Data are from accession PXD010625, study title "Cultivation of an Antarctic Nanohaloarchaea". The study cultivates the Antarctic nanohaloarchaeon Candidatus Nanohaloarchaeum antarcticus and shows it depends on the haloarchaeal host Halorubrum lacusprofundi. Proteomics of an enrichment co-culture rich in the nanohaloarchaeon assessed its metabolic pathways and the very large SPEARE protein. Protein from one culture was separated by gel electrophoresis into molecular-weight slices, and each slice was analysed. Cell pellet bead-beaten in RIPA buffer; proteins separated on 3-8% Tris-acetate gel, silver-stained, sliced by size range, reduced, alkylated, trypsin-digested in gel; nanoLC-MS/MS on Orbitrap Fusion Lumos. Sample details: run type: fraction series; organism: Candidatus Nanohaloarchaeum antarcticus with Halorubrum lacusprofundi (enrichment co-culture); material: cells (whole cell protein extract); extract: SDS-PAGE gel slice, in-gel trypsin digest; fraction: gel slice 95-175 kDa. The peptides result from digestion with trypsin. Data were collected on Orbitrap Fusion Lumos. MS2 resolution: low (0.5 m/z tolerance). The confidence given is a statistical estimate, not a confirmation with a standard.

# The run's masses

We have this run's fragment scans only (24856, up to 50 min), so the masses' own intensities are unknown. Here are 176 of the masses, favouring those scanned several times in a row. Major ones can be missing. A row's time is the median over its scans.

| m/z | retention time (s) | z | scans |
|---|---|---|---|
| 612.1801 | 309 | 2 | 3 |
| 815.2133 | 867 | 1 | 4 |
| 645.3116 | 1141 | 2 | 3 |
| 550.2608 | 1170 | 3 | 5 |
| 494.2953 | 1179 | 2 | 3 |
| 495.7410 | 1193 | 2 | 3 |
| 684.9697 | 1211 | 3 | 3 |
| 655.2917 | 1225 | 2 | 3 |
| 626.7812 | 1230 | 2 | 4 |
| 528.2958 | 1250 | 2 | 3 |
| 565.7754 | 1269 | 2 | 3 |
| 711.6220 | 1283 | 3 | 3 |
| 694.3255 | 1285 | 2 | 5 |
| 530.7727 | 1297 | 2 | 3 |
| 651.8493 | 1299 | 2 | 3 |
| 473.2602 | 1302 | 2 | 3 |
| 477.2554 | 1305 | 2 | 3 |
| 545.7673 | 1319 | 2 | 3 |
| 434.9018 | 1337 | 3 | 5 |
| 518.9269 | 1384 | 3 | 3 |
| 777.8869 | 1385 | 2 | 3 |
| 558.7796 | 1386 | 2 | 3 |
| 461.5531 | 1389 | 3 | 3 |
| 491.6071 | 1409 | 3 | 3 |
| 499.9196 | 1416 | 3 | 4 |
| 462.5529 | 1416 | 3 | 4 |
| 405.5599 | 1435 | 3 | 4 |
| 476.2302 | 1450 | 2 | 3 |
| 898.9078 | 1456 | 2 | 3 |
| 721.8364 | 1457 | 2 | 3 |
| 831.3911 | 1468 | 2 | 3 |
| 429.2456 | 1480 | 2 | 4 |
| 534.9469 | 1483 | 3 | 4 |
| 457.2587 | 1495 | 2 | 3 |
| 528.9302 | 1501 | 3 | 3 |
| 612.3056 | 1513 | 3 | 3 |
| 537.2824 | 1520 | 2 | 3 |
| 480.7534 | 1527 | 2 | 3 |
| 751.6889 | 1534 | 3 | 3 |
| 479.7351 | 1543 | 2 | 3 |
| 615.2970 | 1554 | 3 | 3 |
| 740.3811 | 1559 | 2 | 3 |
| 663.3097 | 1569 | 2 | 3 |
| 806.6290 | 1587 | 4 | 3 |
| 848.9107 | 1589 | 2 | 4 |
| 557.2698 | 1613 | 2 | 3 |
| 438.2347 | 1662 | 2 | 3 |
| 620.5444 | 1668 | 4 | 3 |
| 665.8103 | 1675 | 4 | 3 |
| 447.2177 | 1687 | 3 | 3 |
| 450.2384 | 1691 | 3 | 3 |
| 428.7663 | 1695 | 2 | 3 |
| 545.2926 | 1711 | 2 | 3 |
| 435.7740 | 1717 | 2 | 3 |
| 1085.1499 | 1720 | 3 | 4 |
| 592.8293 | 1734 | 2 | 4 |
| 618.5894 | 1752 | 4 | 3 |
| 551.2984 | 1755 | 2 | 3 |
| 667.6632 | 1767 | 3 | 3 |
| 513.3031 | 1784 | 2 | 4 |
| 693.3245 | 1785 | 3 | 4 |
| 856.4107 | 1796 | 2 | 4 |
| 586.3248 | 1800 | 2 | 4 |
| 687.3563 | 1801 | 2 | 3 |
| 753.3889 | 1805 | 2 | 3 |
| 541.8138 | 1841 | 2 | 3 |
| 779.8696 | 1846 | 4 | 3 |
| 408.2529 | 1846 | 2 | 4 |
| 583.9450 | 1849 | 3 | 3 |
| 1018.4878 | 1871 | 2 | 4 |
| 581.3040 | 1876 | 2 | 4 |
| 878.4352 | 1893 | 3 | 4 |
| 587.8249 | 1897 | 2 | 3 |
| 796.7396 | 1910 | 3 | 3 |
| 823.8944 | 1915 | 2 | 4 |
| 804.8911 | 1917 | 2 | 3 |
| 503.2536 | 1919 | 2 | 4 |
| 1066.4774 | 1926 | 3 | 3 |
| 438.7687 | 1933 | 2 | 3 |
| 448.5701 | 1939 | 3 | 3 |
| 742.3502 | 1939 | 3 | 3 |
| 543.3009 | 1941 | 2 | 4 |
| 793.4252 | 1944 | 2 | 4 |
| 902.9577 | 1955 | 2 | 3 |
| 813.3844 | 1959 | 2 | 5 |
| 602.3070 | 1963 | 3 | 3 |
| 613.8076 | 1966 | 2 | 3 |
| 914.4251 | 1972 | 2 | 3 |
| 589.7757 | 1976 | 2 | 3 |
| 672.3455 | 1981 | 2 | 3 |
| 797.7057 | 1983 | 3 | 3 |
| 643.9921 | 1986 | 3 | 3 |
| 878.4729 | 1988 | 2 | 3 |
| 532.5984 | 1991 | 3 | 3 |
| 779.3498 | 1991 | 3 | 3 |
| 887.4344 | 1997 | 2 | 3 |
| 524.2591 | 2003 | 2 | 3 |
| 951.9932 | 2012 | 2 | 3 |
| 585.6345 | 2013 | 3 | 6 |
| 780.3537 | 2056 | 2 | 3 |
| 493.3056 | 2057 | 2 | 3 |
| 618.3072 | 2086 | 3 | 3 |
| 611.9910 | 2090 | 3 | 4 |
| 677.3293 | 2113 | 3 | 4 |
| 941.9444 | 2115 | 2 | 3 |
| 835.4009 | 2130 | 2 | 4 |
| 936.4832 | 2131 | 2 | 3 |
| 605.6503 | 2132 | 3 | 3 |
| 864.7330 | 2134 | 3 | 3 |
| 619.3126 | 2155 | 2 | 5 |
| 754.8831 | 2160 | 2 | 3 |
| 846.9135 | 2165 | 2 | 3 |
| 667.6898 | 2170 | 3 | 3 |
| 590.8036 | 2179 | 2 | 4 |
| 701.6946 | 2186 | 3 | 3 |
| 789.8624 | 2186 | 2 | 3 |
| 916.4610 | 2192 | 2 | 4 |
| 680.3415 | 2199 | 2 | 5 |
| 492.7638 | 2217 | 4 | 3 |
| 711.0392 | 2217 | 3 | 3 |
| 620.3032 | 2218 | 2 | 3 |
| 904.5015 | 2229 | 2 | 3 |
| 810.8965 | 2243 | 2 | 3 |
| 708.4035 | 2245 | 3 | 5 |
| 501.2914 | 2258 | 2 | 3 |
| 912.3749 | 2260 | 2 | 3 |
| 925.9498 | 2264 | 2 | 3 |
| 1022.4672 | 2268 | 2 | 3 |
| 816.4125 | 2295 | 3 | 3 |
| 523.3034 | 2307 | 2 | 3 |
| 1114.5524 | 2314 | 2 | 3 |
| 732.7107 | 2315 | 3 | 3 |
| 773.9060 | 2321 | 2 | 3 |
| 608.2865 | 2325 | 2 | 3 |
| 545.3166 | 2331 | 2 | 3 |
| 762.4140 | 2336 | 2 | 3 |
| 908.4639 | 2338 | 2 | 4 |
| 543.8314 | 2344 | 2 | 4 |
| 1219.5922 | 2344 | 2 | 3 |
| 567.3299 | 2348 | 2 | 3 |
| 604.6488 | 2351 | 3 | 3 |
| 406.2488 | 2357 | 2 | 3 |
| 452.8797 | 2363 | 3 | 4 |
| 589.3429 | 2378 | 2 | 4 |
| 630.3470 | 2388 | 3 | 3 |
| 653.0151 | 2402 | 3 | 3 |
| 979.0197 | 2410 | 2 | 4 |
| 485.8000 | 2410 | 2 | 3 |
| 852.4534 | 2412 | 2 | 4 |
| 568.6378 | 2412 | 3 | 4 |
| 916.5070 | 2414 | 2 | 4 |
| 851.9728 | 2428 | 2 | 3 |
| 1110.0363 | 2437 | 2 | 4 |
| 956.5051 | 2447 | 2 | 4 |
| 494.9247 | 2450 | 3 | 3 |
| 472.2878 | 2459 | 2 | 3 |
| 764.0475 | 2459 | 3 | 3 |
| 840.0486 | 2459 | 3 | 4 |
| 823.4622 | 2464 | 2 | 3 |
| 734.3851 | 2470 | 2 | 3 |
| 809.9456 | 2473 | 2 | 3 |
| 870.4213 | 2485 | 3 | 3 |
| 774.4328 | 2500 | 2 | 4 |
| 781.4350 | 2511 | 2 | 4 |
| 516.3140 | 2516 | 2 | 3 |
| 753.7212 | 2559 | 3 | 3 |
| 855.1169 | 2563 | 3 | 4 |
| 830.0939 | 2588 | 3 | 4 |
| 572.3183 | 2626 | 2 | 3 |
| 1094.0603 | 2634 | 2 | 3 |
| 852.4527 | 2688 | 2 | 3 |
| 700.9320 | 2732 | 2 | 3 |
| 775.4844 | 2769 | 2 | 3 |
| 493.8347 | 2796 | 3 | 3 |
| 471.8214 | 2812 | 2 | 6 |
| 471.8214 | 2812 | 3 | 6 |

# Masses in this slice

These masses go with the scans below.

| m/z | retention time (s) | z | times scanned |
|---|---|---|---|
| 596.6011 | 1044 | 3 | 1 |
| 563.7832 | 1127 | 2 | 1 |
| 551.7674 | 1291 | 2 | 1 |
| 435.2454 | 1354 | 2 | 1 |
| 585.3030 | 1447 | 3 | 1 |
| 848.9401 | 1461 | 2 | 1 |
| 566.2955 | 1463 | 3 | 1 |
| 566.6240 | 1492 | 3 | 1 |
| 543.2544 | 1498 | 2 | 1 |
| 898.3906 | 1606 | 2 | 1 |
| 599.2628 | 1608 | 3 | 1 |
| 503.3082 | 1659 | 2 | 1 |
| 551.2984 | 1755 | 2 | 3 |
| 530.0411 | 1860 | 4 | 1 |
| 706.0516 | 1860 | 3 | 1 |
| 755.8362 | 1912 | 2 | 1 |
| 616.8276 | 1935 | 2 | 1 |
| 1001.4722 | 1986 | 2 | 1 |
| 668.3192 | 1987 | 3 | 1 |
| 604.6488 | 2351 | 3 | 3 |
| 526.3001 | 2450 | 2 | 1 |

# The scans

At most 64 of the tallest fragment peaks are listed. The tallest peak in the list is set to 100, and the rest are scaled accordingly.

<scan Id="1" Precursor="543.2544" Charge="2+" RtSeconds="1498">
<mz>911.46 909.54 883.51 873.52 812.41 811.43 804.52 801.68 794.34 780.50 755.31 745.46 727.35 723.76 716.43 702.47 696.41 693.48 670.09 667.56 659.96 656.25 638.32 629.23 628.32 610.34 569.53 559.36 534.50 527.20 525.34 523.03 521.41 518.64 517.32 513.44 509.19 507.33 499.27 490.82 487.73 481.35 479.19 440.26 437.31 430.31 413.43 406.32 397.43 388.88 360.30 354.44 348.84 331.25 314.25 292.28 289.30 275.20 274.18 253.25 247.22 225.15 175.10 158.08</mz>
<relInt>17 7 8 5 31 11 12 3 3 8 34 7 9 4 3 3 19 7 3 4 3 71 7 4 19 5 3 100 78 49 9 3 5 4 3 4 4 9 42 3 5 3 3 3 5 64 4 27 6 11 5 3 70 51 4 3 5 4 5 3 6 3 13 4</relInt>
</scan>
Peak labels: 175.10 is y1 +R, 274.18 is y2 +V, 331.25 is y3 +G, 430.31 is y4 +V, 559.36 is y5 +E, 696.41 is y6 +H, 348.84 is y6²⁺, 811.43 is y7 +D, 406.32 is y7²⁺, 487.73 is y8²⁺ +Y, 527.20 is b4, 656.25 is b5 +E, 755.31 is b6 +V, 812.41 is b7 +G, 911.46 is b8 +V, 158.08 is y1-NH3, 314.25 is y3-NH3, 509.19 is b4-H2O, 638.32 is b5-H2O, 247.22 is a2, 628.32 is a5, 727.35 is a6, 534.50 is parent-H2O²⁺
Candidate sequences:
1. (-17.03)-QYDHEVGVR, 99%

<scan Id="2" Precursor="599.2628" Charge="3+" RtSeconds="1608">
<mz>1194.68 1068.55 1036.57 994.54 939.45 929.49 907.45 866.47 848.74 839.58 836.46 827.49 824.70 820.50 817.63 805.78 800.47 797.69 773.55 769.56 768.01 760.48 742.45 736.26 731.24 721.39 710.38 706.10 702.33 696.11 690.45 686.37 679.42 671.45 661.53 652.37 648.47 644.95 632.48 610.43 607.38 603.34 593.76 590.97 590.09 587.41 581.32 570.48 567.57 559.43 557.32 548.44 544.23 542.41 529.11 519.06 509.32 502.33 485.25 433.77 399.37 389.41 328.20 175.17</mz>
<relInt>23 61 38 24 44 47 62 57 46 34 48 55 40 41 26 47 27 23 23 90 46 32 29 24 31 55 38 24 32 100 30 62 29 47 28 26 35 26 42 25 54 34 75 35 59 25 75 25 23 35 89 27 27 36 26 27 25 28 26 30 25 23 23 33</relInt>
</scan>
Peak labels: 175.17 is y1 +R, 607.38 is y5, 721.39 is y6 +N, 836.46 is y7 +D, 907.45 is y8 +A, 1036.57 is y9 +E, 519.06 is y9²⁺, 1194.68 is y11 +SA, 805.78 is y16²⁺, 760.48 is b9, 679.42 is b15-H2O²⁺
Candidate sequences:
1. DAADTGASAEADNGEFVR, 99%

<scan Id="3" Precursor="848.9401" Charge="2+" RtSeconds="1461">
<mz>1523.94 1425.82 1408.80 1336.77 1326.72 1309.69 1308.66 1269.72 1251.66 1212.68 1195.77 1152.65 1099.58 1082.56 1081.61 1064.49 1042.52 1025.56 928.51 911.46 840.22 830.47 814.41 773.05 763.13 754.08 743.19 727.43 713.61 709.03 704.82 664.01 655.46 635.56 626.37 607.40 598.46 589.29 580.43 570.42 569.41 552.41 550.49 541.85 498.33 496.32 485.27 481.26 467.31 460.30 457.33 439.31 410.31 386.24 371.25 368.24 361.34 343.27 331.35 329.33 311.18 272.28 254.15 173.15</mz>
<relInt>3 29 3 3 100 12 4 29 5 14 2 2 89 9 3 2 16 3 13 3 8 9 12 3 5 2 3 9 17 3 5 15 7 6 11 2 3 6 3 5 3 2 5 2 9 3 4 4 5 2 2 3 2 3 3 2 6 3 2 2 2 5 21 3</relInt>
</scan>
Peak labels: 361.34 is y3 +SVR, 498.33 is y4 +H, 569.41 is y5 +A, 626.37 is y6 +G, 727.43 is y7 +T, 814.41 is y8 +S, 928.51 is y9 +N, 1042.52 is y10 +N, 1099.58 is y11 +G, 550.49 is y11²⁺, 1212.68 is y12 +I, 1269.72 is y13 +G, 635.56 is y13²⁺, 1326.72 is y14 +G, 664.01 is y14²⁺, 1425.82 is y15 +V, 713.61 is y15²⁺, 763.13 is y16²⁺ +V, 173.15 is b2 +AT, 272.28 is b3 +V, 371.25 is b4 +V, 485.27 is b6 +GG, 598.46 is b7 +I, 655.46 is b8 +G, 1336.77 is b15, 481.26 is y4-NH3, 552.41 is y5-NH3, 911.46 is y9-NH3, 1025.56 is y10-NH3, 1081.61 is y11-H2O, 1082.56 is y11-NH3, 1251.66 is y13-H2O, 1308.66 is y14-H2O, 1309.69 is y14-NH3, 1408.80 is y15-NH3, 254.15 is b3-H2O, 410.31 is b5-H2O, 467.31 is b6-H2O, 580.43 is b7-H2O, 457.33 is a6, 570.42 is a7, 840.22 is parent-H2O²⁺
Candidate sequences:
1. ATVVGGIGNNSTGAHSVR, 99%

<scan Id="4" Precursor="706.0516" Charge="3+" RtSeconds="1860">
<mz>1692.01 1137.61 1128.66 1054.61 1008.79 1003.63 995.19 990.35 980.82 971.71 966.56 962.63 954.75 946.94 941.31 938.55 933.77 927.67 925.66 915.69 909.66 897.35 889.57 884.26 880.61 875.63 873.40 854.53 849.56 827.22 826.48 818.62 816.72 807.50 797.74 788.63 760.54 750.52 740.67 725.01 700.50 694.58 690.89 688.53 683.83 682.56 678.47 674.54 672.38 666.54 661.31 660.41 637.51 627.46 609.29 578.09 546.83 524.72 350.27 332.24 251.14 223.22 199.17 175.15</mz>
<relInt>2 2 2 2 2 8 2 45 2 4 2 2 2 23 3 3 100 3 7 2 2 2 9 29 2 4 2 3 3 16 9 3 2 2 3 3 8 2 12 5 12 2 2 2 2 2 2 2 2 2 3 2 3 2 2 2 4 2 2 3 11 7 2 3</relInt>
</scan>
Peak labels: 175.15 is y1 +R, 740.67 is y12²⁺, 826.48 is y14²⁺ +GD, 884.26 is y15²⁺ +D, 933.77 is y16²⁺ +V, 990.35 is y17²⁺ +L, 251.14 is b2 +HL, 350.27 is b3 +V, 637.51 is b6 +DGD, 750.52 is b7 +I, 849.56 is b8 +V, 962.63 is b9 +I, 1692.01 is b15, 971.71 is b17²⁺ +LH, 332.24 is b3-H2O, 223.22 is a2, 700.50 is parent-H2O³⁺
Candidate sequences:
1. HLVDGDIVIFNRQPSLHR, 99%

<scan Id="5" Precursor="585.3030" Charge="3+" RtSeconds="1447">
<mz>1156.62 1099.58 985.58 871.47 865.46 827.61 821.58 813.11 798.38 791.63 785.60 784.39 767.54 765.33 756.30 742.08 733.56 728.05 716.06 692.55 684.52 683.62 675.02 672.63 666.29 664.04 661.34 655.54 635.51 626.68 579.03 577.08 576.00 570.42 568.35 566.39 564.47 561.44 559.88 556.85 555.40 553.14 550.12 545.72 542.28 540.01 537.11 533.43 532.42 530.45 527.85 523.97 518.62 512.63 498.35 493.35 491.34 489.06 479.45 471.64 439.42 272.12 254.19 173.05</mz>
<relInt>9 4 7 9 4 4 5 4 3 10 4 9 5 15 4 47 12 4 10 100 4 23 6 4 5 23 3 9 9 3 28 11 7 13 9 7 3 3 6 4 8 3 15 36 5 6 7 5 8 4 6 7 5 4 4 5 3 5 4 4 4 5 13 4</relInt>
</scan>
Compared with scan 3, the neutral mass is about 57.02 Da heavier. Shared peaks include that scan's b8. Shifted by that mass: that scan's y4 to 555.40, y7 to 784.39, y8 to 871.47, y9 to 985.58, y10 to 1099.58.
Peak labels: 555.40 is y4, 784.39 is y7 +TGA, 871.47 is y8 +S, 985.58 is y9 +N, 493.35 is y9²⁺, 1099.58 is y10 +N, 550.12 is y10²⁺, 1156.62 is y11 +G, 579.03 is y11²⁺, 635.51 is y12²⁺ +I, 664.04 is y13²⁺ +G, 692.55 is y14²⁺ +G, 742.08 is y15²⁺ +V, 791.63 is y16²⁺ +V, 655.54 is b8, 767.54 is y7-NH3, 254.19 is b3-H2O, 570.42 is a7 or y11-NH3²⁺, 683.62 is y14-H2O²⁺ or y6
Candidate sequences:
1. ATVVGGIGNNSTGAH(+57.02)SVR, 70%

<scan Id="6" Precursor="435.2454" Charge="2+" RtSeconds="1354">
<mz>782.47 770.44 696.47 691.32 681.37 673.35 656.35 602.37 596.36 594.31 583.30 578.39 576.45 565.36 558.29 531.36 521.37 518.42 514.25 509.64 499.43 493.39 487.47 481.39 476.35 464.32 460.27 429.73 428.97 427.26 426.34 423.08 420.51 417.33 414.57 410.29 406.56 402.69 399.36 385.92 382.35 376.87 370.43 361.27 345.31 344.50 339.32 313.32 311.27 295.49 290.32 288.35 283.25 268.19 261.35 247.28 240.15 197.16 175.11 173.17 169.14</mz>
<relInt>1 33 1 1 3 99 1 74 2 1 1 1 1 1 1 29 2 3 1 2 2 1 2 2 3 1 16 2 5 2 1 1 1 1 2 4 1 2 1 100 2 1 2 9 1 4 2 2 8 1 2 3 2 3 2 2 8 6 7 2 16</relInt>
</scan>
Peak labels: 175.11 is y1 +R, 361.27 is y3 +AD, 460.27 is y4 +V, 531.36 is y5 +A, 602.37 is y6 +A, 673.35 is y7 +A, 770.44 is y8 +P, 385.92 is y8²⁺, 197.16 is b2 +VP, 268.19 is b3 +A, 410.29 is b5 +AA, 169.14 is a2, 240.15 is a3, 311.27 is a4
Candidate sequences:
1. VPAAAVADR, 99%

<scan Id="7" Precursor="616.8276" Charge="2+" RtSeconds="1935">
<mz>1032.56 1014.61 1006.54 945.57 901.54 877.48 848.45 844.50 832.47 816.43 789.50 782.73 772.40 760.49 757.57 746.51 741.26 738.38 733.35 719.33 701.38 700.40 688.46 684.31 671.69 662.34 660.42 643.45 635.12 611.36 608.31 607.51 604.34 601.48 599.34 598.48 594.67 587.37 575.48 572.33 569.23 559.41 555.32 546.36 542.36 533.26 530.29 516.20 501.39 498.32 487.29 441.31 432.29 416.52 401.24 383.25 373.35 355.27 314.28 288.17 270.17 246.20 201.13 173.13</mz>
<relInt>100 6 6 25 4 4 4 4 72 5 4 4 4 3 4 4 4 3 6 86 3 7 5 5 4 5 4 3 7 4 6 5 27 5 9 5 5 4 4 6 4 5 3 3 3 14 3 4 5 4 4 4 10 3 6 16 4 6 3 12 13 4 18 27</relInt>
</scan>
Peak labels: 246.20 is y2 +AR, 432.29 is y4 +GE, 533.26 is y5 +T, 604.34 is y6 +A, 719.33 is y7 +D, 832.47 is y8 +L, 945.57 is y9 +L, 1032.56 is y10 +S, 201.13 is b2 +SI, 288.17 is b3 +S, 401.24 is b4 +L, 700.40 is b7 +LDA, 587.37 is y6-NH3, 1014.61 is y10-H2O, 270.17 is b3-H2O, 383.25 is b4-H2O, 611.36 is b6-H2O, 173.13 is a2, 373.35 is a4
Candidate sequences:
1. SISLLDATGEAR, 99%

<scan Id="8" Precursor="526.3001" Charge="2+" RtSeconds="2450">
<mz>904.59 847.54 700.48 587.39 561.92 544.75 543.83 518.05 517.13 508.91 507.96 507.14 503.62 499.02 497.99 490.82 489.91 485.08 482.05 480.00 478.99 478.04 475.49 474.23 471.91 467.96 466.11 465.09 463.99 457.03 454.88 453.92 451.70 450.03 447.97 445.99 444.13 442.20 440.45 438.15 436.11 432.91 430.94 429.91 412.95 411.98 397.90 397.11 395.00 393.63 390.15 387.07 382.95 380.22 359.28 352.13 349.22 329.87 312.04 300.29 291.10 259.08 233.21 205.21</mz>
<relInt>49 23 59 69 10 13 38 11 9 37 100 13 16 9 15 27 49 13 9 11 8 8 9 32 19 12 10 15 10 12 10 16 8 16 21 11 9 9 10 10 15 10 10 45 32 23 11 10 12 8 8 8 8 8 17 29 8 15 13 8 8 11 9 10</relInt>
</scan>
Peak labels: 359.28 is y3 +ALR, 474.23 is y4 +D, 587.39 is y5 +L, 700.48 is y6 +L, 847.54 is y7 +F, 904.59 is y8 +G, 205.21 is b2 +FG, 352.13 is b3 +F
Candidate sequences:
1. FGFLLDALR, 99%

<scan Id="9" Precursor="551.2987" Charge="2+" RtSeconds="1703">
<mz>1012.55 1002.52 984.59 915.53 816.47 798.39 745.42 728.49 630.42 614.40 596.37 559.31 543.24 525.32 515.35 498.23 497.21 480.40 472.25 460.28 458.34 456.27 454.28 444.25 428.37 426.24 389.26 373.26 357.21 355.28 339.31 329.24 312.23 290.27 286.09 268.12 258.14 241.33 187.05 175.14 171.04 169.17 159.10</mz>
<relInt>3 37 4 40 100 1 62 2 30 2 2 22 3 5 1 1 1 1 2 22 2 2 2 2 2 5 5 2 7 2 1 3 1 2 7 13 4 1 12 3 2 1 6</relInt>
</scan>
Peak labels: 175.14 is y1 +R, 389.26 is y3 +VD, 460.28 is y4 +A, 559.31 is y5 +V, 630.42 is y6 +A, 745.42 is y7 +D, 816.47 is y8 +A, 915.53 is y9 +V, 1002.52 is y10 +S, 187.05 is b2 +VS, 286.09 is b3 +V, 357.21 is b4 +A, 472.25 is b5 +D, 543.24 is b6 +A, 984.59 is y10-H2O, 268.12 is b3-H2O, 454.28 is b5-H2O, 525.32 is b6-H2O, 159.10 is a2, 258.14 is a3, 329.24 is a4, 444.25 is a5, 614.40 is a7
Candidate sequences:
1. VSVADAVAVDR, 99%

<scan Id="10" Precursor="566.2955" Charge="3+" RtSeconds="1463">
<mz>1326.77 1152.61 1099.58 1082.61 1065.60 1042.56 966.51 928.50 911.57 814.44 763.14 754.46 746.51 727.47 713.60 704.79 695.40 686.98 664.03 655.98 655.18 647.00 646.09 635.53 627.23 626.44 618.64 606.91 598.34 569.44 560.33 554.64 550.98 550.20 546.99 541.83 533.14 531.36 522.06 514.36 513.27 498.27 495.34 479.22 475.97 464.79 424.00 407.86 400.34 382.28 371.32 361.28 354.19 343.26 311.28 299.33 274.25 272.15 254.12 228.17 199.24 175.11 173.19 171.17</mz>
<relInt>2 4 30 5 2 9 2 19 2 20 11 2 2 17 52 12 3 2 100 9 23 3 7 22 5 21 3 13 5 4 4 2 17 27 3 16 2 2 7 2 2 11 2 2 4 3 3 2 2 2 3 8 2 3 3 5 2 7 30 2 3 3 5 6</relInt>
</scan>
The same neutral mass as scan 3, at another charge and at about the same time. The peaks in common include scan 3's y10, y11, y11²⁺, y13²⁺, y14, y14²⁺, y15²⁺ and y16²⁺.
Peak labels: 175.11 is y1 +R, 274.25 is y2 +V, 361.28 is y3 +S, 498.27 is y4 +H, 569.44 is y5 +A, 626.44 is y6 +G, 727.47 is y7 +T, 814.44 is y8 +S, 407.86 is y8²⁺, 928.50 is y9 +N, 464.79 is y9²⁺, 1042.56 is y10 +N, 522.06 is y10²⁺, 1099.58 is y11 +G, 550.20 is y11²⁺, 606.91 is y12²⁺ +I, 635.53 is y13²⁺ +G, 1326.77 is y14 +G, 664.03 is y14²⁺, 713.60 is y15²⁺ +V, 763.14 is y16²⁺ +V, 173.19 is b2 +AT, 272.15 is b3 +V, 371.32 is b4 +V, 254.12 is b3-H2O, 704.79 is y15-NH3²⁺ or y15-H2O²⁺
Candidate sequences:
1. ATVVGGIGNNSTGAHSVR, 99%

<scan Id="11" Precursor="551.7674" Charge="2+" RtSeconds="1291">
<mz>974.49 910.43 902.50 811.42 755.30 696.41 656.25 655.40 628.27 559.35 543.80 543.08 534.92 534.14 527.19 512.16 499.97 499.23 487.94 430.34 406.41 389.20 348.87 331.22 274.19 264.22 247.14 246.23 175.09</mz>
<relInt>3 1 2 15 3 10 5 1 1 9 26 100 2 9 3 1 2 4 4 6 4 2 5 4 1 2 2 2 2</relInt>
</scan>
Compared with scan 1, this peptide measures about 17.03 Da heavier. Shared peaks include scan 1's y1, y3, y4, y5, y6, y6²⁺, y7 and y8²⁺.
Peak labels: 175.09 is y1 +R, 331.22 is y3 +GV, 430.34 is y4 +V, 559.35 is y5 +E, 696.41 is y6 +H, 348.87 is y6²⁺, 811.42 is y7 +D, 974.49 is y8 +Y, 487.94 is y8²⁺, 389.20 is b3-H2O, 527.19 is b4-NH3, 656.25 is b5-NH3, 755.30 is b6-NH3, 910.43 is b8-H2O, 264.22 is a2, 543.08 is parent-H2O²⁺
Candidate sequences:
1. QYDHEVGVR, 99%

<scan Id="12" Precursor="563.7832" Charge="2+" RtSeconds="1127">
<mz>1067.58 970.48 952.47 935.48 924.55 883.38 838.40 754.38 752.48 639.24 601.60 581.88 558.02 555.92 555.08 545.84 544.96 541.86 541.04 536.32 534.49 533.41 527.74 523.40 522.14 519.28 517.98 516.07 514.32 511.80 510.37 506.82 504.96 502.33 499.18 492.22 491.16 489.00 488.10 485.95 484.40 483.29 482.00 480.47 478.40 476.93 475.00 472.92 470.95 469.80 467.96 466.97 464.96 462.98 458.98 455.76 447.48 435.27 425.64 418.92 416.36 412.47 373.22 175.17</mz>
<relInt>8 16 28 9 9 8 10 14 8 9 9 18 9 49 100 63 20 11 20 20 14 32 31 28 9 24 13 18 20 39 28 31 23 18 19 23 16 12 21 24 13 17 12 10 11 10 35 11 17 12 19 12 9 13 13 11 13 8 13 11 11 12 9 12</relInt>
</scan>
Peak labels: 175.17 is y1 +R, 488.10 is y4 +LAE, 754.38 is y6 +HE, 883.38 is y7 +E, 970.48 is y8 +S, 485.95 is y8²⁺, 373.22 is b3 +RSE, 510.37 is b4 +H, 639.24 is b5 +E, 752.48 is b6 +L, 952.47 is b8 +AE, 492.22 is b4-H2O, 935.48 is b8-NH3, 555.08 is parent-H2O²⁺
Candidate sequences:
1. RSEHELAER, 98%

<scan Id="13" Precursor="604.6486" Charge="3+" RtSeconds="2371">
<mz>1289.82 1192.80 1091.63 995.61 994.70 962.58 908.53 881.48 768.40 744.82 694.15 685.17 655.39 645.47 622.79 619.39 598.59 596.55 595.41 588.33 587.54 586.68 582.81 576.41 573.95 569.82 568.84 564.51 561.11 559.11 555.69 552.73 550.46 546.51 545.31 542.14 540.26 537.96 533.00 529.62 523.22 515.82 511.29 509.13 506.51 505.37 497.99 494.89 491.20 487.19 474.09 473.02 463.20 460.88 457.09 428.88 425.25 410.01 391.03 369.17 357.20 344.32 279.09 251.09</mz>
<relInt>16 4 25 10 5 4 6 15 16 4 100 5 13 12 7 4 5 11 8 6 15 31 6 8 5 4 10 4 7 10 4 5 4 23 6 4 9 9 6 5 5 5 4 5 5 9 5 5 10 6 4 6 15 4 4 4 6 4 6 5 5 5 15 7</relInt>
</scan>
Peak labels: 425.25 is y3 +LHR, 540.26 is y4 +D, 655.39 is y5 +D, 768.40 is y6 +L, 881.48 is y7 +L, 994.70 is y8 +L, 497.99 is y8²⁺, 1091.63 is y9 +P, 546.51 is y9²⁺, 1192.80 is y10 +T, 1289.82 is y11 +P, 645.47 is y11²⁺, 463.20 is y12³⁺ +P, 279.09 is b2 +YD, 251.09 is a2, 694.15 is y12²⁺ or b12²⁺
Candidate sequences:
1. YDFPPTPLLLDDLHR, 99%

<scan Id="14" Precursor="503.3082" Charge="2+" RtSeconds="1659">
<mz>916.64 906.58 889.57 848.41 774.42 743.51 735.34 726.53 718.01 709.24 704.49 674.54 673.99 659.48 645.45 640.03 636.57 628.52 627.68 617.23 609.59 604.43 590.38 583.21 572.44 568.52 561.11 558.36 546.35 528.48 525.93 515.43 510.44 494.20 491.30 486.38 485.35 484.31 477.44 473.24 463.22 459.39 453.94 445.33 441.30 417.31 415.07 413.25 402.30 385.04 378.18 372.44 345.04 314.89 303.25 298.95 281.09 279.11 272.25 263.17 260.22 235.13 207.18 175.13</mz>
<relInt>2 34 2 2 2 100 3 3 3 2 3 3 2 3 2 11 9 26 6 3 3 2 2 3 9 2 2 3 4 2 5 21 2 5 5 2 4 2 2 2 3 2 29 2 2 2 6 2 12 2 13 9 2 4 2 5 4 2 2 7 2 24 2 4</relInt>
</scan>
Peak labels: 175.13 is y1 +R, 303.25 is y2 +K, 402.30 is y3 +V, 515.43 is y4 +I, 628.52 is y5 +L, 743.51 is y6 +D, 372.44 is y6²⁺, 906.58 is y7 +Y, 453.94 is y7²⁺, 263.17 is b2 +VY, 378.18 is b3 +D, 491.30 is b4 +L, 604.43 is b5 +I, 726.53 is y6-NH3, 473.24 is b4-H2O, 235.13 is a2
Candidate sequences:
1. VYDLIVKR, 99%

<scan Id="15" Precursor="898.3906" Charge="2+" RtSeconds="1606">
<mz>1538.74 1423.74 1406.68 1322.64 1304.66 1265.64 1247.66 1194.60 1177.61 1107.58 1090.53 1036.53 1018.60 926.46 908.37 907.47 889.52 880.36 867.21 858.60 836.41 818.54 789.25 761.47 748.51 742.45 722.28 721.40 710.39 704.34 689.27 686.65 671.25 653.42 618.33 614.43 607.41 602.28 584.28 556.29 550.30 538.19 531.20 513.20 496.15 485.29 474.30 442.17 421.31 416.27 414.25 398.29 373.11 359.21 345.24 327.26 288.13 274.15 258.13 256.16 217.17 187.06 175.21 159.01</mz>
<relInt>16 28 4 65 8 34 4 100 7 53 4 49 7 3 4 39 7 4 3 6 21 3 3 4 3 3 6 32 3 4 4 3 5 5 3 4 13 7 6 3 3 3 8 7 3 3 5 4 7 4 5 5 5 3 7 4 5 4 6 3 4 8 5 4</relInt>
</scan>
Same neutral mass as scan 2, in a different charge state and at about the same time. Shared peaks include scan 2's y1, y5, y6, y7, y8, y9 and y11.
Peak labels: 175.21 is y1 +R, 274.15 is y2 +V, 421.31 is y3 +F, 550.30 is y4 +E, 607.41 is y5 +G, 721.40 is y6 +N, 836.41 is y7 +D, 907.47 is y8 +A, 1036.53 is y9 +E, 1107.58 is y10 +A, 1194.60 is y11 +S, 1265.64 is y12 +A, 1322.64 is y13 +G, 1423.74 is y14 +T, 1538.74 is y15 +D, 187.06 is b2 +DA, 258.13 is b3 +A, 373.11 is b4 +D, 474.30 is b5 +T, 531.20 is b6 +G, 602.28 is b7 +A, 689.27 is b8 +S, 256.16 is y2-H2O, 704.34 is y6-NH3, 1018.60 is y9-H2O, 1090.53 is y10-NH3, 1177.61 is y11-NH3, 1247.66 is y12-H2O, 1304.66 is y13-H2O, 1406.68 is y14-NH3, 513.20 is b6-H2O, 584.28 is b7-H2O, 671.25 is b8-H2O, 742.45 is b9-H2O, 345.24 is a4, 722.28 is y6 M+1, 908.37 is y8 M+1
Candidate sequences:
1. DAADTGASAEADNGEFVR, 99%

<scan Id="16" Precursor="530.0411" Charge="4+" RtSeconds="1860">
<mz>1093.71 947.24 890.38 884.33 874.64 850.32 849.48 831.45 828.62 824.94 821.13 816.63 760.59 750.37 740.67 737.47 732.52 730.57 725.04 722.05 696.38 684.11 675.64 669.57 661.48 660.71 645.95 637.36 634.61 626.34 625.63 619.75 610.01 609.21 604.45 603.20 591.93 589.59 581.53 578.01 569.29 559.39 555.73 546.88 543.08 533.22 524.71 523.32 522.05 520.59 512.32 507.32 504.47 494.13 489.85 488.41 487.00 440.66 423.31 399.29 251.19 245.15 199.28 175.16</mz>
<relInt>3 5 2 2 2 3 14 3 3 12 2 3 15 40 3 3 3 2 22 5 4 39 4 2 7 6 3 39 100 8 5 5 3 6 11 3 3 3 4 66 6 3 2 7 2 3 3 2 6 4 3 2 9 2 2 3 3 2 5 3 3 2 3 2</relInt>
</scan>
Peak labels: 175.16 is y1 +R, 512.32 is y4 +SLH, 737.47 is y6 +QP, 504.47 is y8²⁺ +NR, 578.01 is y9²⁺ +F, 634.61 is y10²⁺ +I, 684.11 is y11²⁺ +V, 251.19 is b2 +HL, 637.36 is b6, 750.37 is b7 +I, 849.48 is b8 +V, 831.45 is b8-H2O, 850.32 is b8 M+1
Candidate sequences:
1. HLVDGDIVIFNRQPSLHR with an M+1 precursor, 99%

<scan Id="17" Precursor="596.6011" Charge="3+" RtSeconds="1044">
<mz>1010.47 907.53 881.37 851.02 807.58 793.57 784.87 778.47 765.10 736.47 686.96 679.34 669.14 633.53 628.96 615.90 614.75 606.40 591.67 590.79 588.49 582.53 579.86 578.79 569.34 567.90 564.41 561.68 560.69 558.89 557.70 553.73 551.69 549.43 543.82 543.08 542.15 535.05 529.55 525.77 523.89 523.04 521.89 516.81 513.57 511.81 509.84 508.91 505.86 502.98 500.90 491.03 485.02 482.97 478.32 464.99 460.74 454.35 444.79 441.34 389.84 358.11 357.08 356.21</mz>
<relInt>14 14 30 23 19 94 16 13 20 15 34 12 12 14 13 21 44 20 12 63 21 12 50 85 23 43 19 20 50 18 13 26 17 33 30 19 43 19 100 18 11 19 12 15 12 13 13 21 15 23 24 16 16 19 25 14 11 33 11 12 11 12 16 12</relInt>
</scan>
Peak labels: 478.32 is y4, 606.40 is y5 +K, 778.47 is y7 +GD, 907.53 is y8 +E, 454.35 is y8²⁺, 511.81 is y9²⁺ +D, 686.96 is y12²⁺ +GRH, 736.47 is y13²⁺ +V, 765.10 is y14²⁺ +G, 793.57 is y15²⁺ +G, 529.55 is y15³⁺, 851.02 is y16²⁺ +D, 567.90 is y16³⁺, 881.37 is b9, 441.34 is b9²⁺, 1010.47 is b10 +E, 505.86 is b10²⁺, 807.58 is b16²⁺, 590.79 is parent-H2O³⁺
Candidate sequences:
1. SDGGVGRHDEGDKTSDR, 99%

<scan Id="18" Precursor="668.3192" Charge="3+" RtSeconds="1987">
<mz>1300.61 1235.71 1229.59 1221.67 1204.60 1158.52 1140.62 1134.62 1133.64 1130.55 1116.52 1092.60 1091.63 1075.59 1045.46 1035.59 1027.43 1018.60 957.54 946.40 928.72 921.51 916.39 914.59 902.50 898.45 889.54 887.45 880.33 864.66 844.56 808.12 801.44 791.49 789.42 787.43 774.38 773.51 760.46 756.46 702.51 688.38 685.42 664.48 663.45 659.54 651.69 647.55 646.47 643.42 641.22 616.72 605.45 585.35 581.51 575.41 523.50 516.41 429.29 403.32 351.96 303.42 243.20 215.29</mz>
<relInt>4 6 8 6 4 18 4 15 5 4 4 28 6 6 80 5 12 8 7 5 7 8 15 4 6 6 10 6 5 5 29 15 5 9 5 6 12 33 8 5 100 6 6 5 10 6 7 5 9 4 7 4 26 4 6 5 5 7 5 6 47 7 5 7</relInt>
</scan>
Peak labels: 605.45 is y5, 702.51 is y6 +P, 351.96 is y6²⁺, 773.51 is y7 +A, 844.56 is y8 +A, 957.54 is y9 +I, 585.35 is b6, 787.43 is b8 +DS, 916.39 is b9 +E, 1045.46 is b10 +E, 1158.52 is b11 +I, 1229.59 is b12 +A, 1300.61 is b13 +A, 685.42 is y6-NH3, 756.46 is y7-NH3, 898.45 is b9-H2O, 1027.43 is b10-H2O, 774.38 is y7 M+1
Candidate sequences:
1. VGDPTDDSEEIAAPPVSFR with an M+1 precursor, 99%

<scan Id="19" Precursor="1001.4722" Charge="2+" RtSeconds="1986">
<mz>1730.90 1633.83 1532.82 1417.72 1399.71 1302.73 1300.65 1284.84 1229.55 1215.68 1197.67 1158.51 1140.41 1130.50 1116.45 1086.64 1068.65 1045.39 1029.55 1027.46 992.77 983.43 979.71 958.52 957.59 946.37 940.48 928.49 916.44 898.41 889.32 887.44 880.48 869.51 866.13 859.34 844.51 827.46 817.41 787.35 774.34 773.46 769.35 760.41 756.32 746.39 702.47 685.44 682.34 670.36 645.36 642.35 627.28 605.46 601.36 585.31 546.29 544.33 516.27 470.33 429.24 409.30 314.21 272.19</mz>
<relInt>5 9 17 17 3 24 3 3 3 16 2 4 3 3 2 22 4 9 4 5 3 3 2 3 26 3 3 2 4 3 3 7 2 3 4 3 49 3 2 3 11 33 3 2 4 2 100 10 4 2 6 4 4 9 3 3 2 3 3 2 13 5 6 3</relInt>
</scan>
Peak labels: 409.30 is y3 +SFR, 605.46 is y5 +PV, 702.47 is y6 +P, 773.46 is y7 +A, 844.51 is y8 +A, 957.59 is y9 +I, 1086.64 is y10 +E, 1215.68 is y11 +E, 1302.73 is y12 +S, 1417.72 is y13 +D, 1532.82 is y14 +D, 1633.83 is y15 +T, 817.41 is y15²⁺, 1730.90 is y16 +P, 866.13 is y16²⁺, 272.19 is b3 +VGD, 470.33 is b5 +PT, 585.31 is b6 +D, 787.35 is b8 +DS, 916.44 is b9 +E, 1045.39 is b10 +E, 1158.51 is b11 +I, 1229.55 is b12 +A, 1300.65 is b13 +A, 685.44 is y6-NH3, 827.46 is y8-NH3, 940.48 is y9-NH3, 1068.65 is y10-H2O, 1197.67 is y11-H2O, 1284.84 is y12-H2O, 1399.71 is y13-H2O, 682.34 is b7-H2O, 769.35 is b8-H2O, 898.41 is b9-H2O, 1027.46 is b10-H2O, 1130.50 is a11, 774.34 is y7 M+1, 958.52 is y9 M+1
Candidate sequences:
1. VGDPTDDSEEIAAPPVSFR, 99%

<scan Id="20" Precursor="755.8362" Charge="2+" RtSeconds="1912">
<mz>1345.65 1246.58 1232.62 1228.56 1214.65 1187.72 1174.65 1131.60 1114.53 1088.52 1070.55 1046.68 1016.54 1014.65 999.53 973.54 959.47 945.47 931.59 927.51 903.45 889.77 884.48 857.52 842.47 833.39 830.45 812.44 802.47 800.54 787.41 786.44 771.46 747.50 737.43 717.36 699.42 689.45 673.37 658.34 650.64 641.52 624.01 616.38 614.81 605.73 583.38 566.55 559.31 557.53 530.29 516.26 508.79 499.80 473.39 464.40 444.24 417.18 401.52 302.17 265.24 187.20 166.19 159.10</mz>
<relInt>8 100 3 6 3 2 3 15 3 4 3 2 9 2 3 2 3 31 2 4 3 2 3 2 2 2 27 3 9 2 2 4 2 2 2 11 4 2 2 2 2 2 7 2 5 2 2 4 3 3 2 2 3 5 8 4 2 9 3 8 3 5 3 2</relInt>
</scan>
Peak labels: 166.19 is y1 +F, 265.24 is y2 +V, 159.10 is b2 +GT, 444.24 is b4 +ER, 559.31 is b5 +D, 616.38 is b6 +G, 717.36 is b7 +T, 830.45 is b8 +I, 945.47 is b9 +D, 1016.54 is b10 +A, 1131.60 is b11 +D, 1246.58 is b12 +D, 1345.65 is b13 +V, 699.42 is b7-H2O, 812.44 is b8-H2O, 927.51 is b9-H2O, 999.53 is b10-NH3, 1114.53 is b11-NH3, 1228.56 is b12-H2O, 802.47 is a8
Candidate sequences:
1. GTERDGTIDADDVF, 99%

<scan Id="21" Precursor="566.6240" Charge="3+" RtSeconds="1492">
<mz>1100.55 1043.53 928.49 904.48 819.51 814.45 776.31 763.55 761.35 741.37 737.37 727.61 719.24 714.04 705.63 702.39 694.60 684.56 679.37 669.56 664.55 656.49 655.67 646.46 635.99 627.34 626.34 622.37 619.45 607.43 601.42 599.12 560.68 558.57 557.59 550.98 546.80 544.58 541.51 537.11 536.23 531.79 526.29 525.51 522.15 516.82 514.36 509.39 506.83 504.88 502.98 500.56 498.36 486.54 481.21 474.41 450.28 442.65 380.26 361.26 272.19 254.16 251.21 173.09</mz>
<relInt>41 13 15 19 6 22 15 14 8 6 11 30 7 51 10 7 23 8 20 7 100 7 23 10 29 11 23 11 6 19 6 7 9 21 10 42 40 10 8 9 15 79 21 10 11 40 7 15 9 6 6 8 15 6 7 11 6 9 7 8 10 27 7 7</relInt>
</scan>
Against scan 3, the neutral mass is about 0.98 Da heavier. Shared peaks include scan 3's y6, y7, y8, y9, y11²⁺, y13²⁺, y15²⁺ and y16²⁺.
Peak labels: 361.26 is y3 +SVR, 498.36 is y4 +H, 626.34 is y6 +GA, 727.61 is y7 +T, 814.45 is y8 +S, 928.49 is y9 +N, 1043.53 is y10 +N(+0.98), 522.15 is y10²⁺, 1100.55 is y11 +G, 550.98 is y11²⁺, 607.43 is y12²⁺ +I, 635.99 is y13²⁺ +G, 664.55 is y14²⁺ +G, 714.04 is y15²⁺ +V, 763.55 is y16²⁺ +V, 509.39 is y16³⁺, 173.09 is b2 +AT, 272.19 is b3 +V, 442.65 is b10²⁺, 486.54 is b11²⁺ +S, 669.56 is b15²⁺, 481.21 is y4-NH3, 254.16 is b3-H2O, 560.68 is parent-H2O³⁺, 627.34 is y6 M+1
Candidate sequences:
1. ATVVGGIGN(+0.98)NSTGAHSVR, 80%
2. ATVVGGIGNN(+0.98)STGAHSVR, 20%
The site of the modification is ambiguous.

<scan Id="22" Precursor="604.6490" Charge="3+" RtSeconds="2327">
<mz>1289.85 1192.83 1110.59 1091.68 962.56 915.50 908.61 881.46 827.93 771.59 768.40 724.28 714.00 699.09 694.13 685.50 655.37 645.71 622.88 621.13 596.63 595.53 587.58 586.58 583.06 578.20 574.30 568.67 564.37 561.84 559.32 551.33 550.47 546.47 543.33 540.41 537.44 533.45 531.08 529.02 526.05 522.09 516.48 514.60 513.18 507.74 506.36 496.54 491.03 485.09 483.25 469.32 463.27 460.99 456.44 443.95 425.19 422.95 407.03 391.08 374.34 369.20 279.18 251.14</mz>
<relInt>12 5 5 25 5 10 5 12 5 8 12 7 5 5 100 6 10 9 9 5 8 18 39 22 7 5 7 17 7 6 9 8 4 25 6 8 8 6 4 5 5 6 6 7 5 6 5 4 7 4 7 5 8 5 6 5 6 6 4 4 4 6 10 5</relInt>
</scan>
The same precursor as scan 13. The peaks in common include scan 13's y5, y6, y7, y9, y9²⁺, y10, y11 and y11²⁺.
Peak labels: 540.41 is y4, 655.37 is y5 +D, 768.40 is y6 +L, 881.46 is y7 +L, 1091.68 is y9 +PL, 546.47 is y9²⁺, 1192.83 is y10 +T, 1289.85 is y11 +P, 645.71 is y11²⁺, 694.13 is y12²⁺ +P, 279.18 is b2 +YD, 537.44 is y9-H2O²⁺, 251.14 is a2
Candidate sequences:
1. YDFPPTPLLLDDLHR, 99%

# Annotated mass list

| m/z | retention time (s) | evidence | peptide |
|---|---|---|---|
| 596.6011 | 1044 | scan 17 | SDGGVGRHDEGDKTSDR |
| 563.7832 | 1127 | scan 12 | RSEHELAER |
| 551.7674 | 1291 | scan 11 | QYDHEVGVR |
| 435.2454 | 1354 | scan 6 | VPAAAVADR |
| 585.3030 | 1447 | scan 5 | ATVVGGIGNNSTGAH(+57.02)SVR (uncertain) |
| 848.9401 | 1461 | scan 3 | ATVVGGIGNNSTGAHSVR |
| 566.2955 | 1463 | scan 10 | ATVVGGIGNNSTGAHSVR |
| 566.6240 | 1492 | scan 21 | ATVVGGIGN(+0.98)NSTGAHSVR (site uncertain) |
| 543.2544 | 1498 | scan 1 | (-17.03)-QYDHEVGVR |
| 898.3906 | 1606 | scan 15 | DAADTGASAEADNGEFVR |
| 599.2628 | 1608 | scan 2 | DAADTGASAEADNGEFVR |
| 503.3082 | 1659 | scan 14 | VYDLIVKR |
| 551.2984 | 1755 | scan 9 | VSVADAVAVDR |
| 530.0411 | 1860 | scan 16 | HLVDGDIVIFNRQPSLHR with an M+1 precursor |
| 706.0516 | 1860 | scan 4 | HLVDGDIVIFNRQPSLHR |
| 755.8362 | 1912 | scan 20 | GTERDGTIDADDVF |
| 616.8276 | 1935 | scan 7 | SISLLDATGEAR |
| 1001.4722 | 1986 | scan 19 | VGDPTDDSEEIAAPPVSFR |
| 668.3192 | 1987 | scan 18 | VGDPTDDSEEIAAPPVSFR with an M+1 precursor |
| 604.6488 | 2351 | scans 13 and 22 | YDFPPTPLLLDDLHR |
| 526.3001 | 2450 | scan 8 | FGFLLDALR |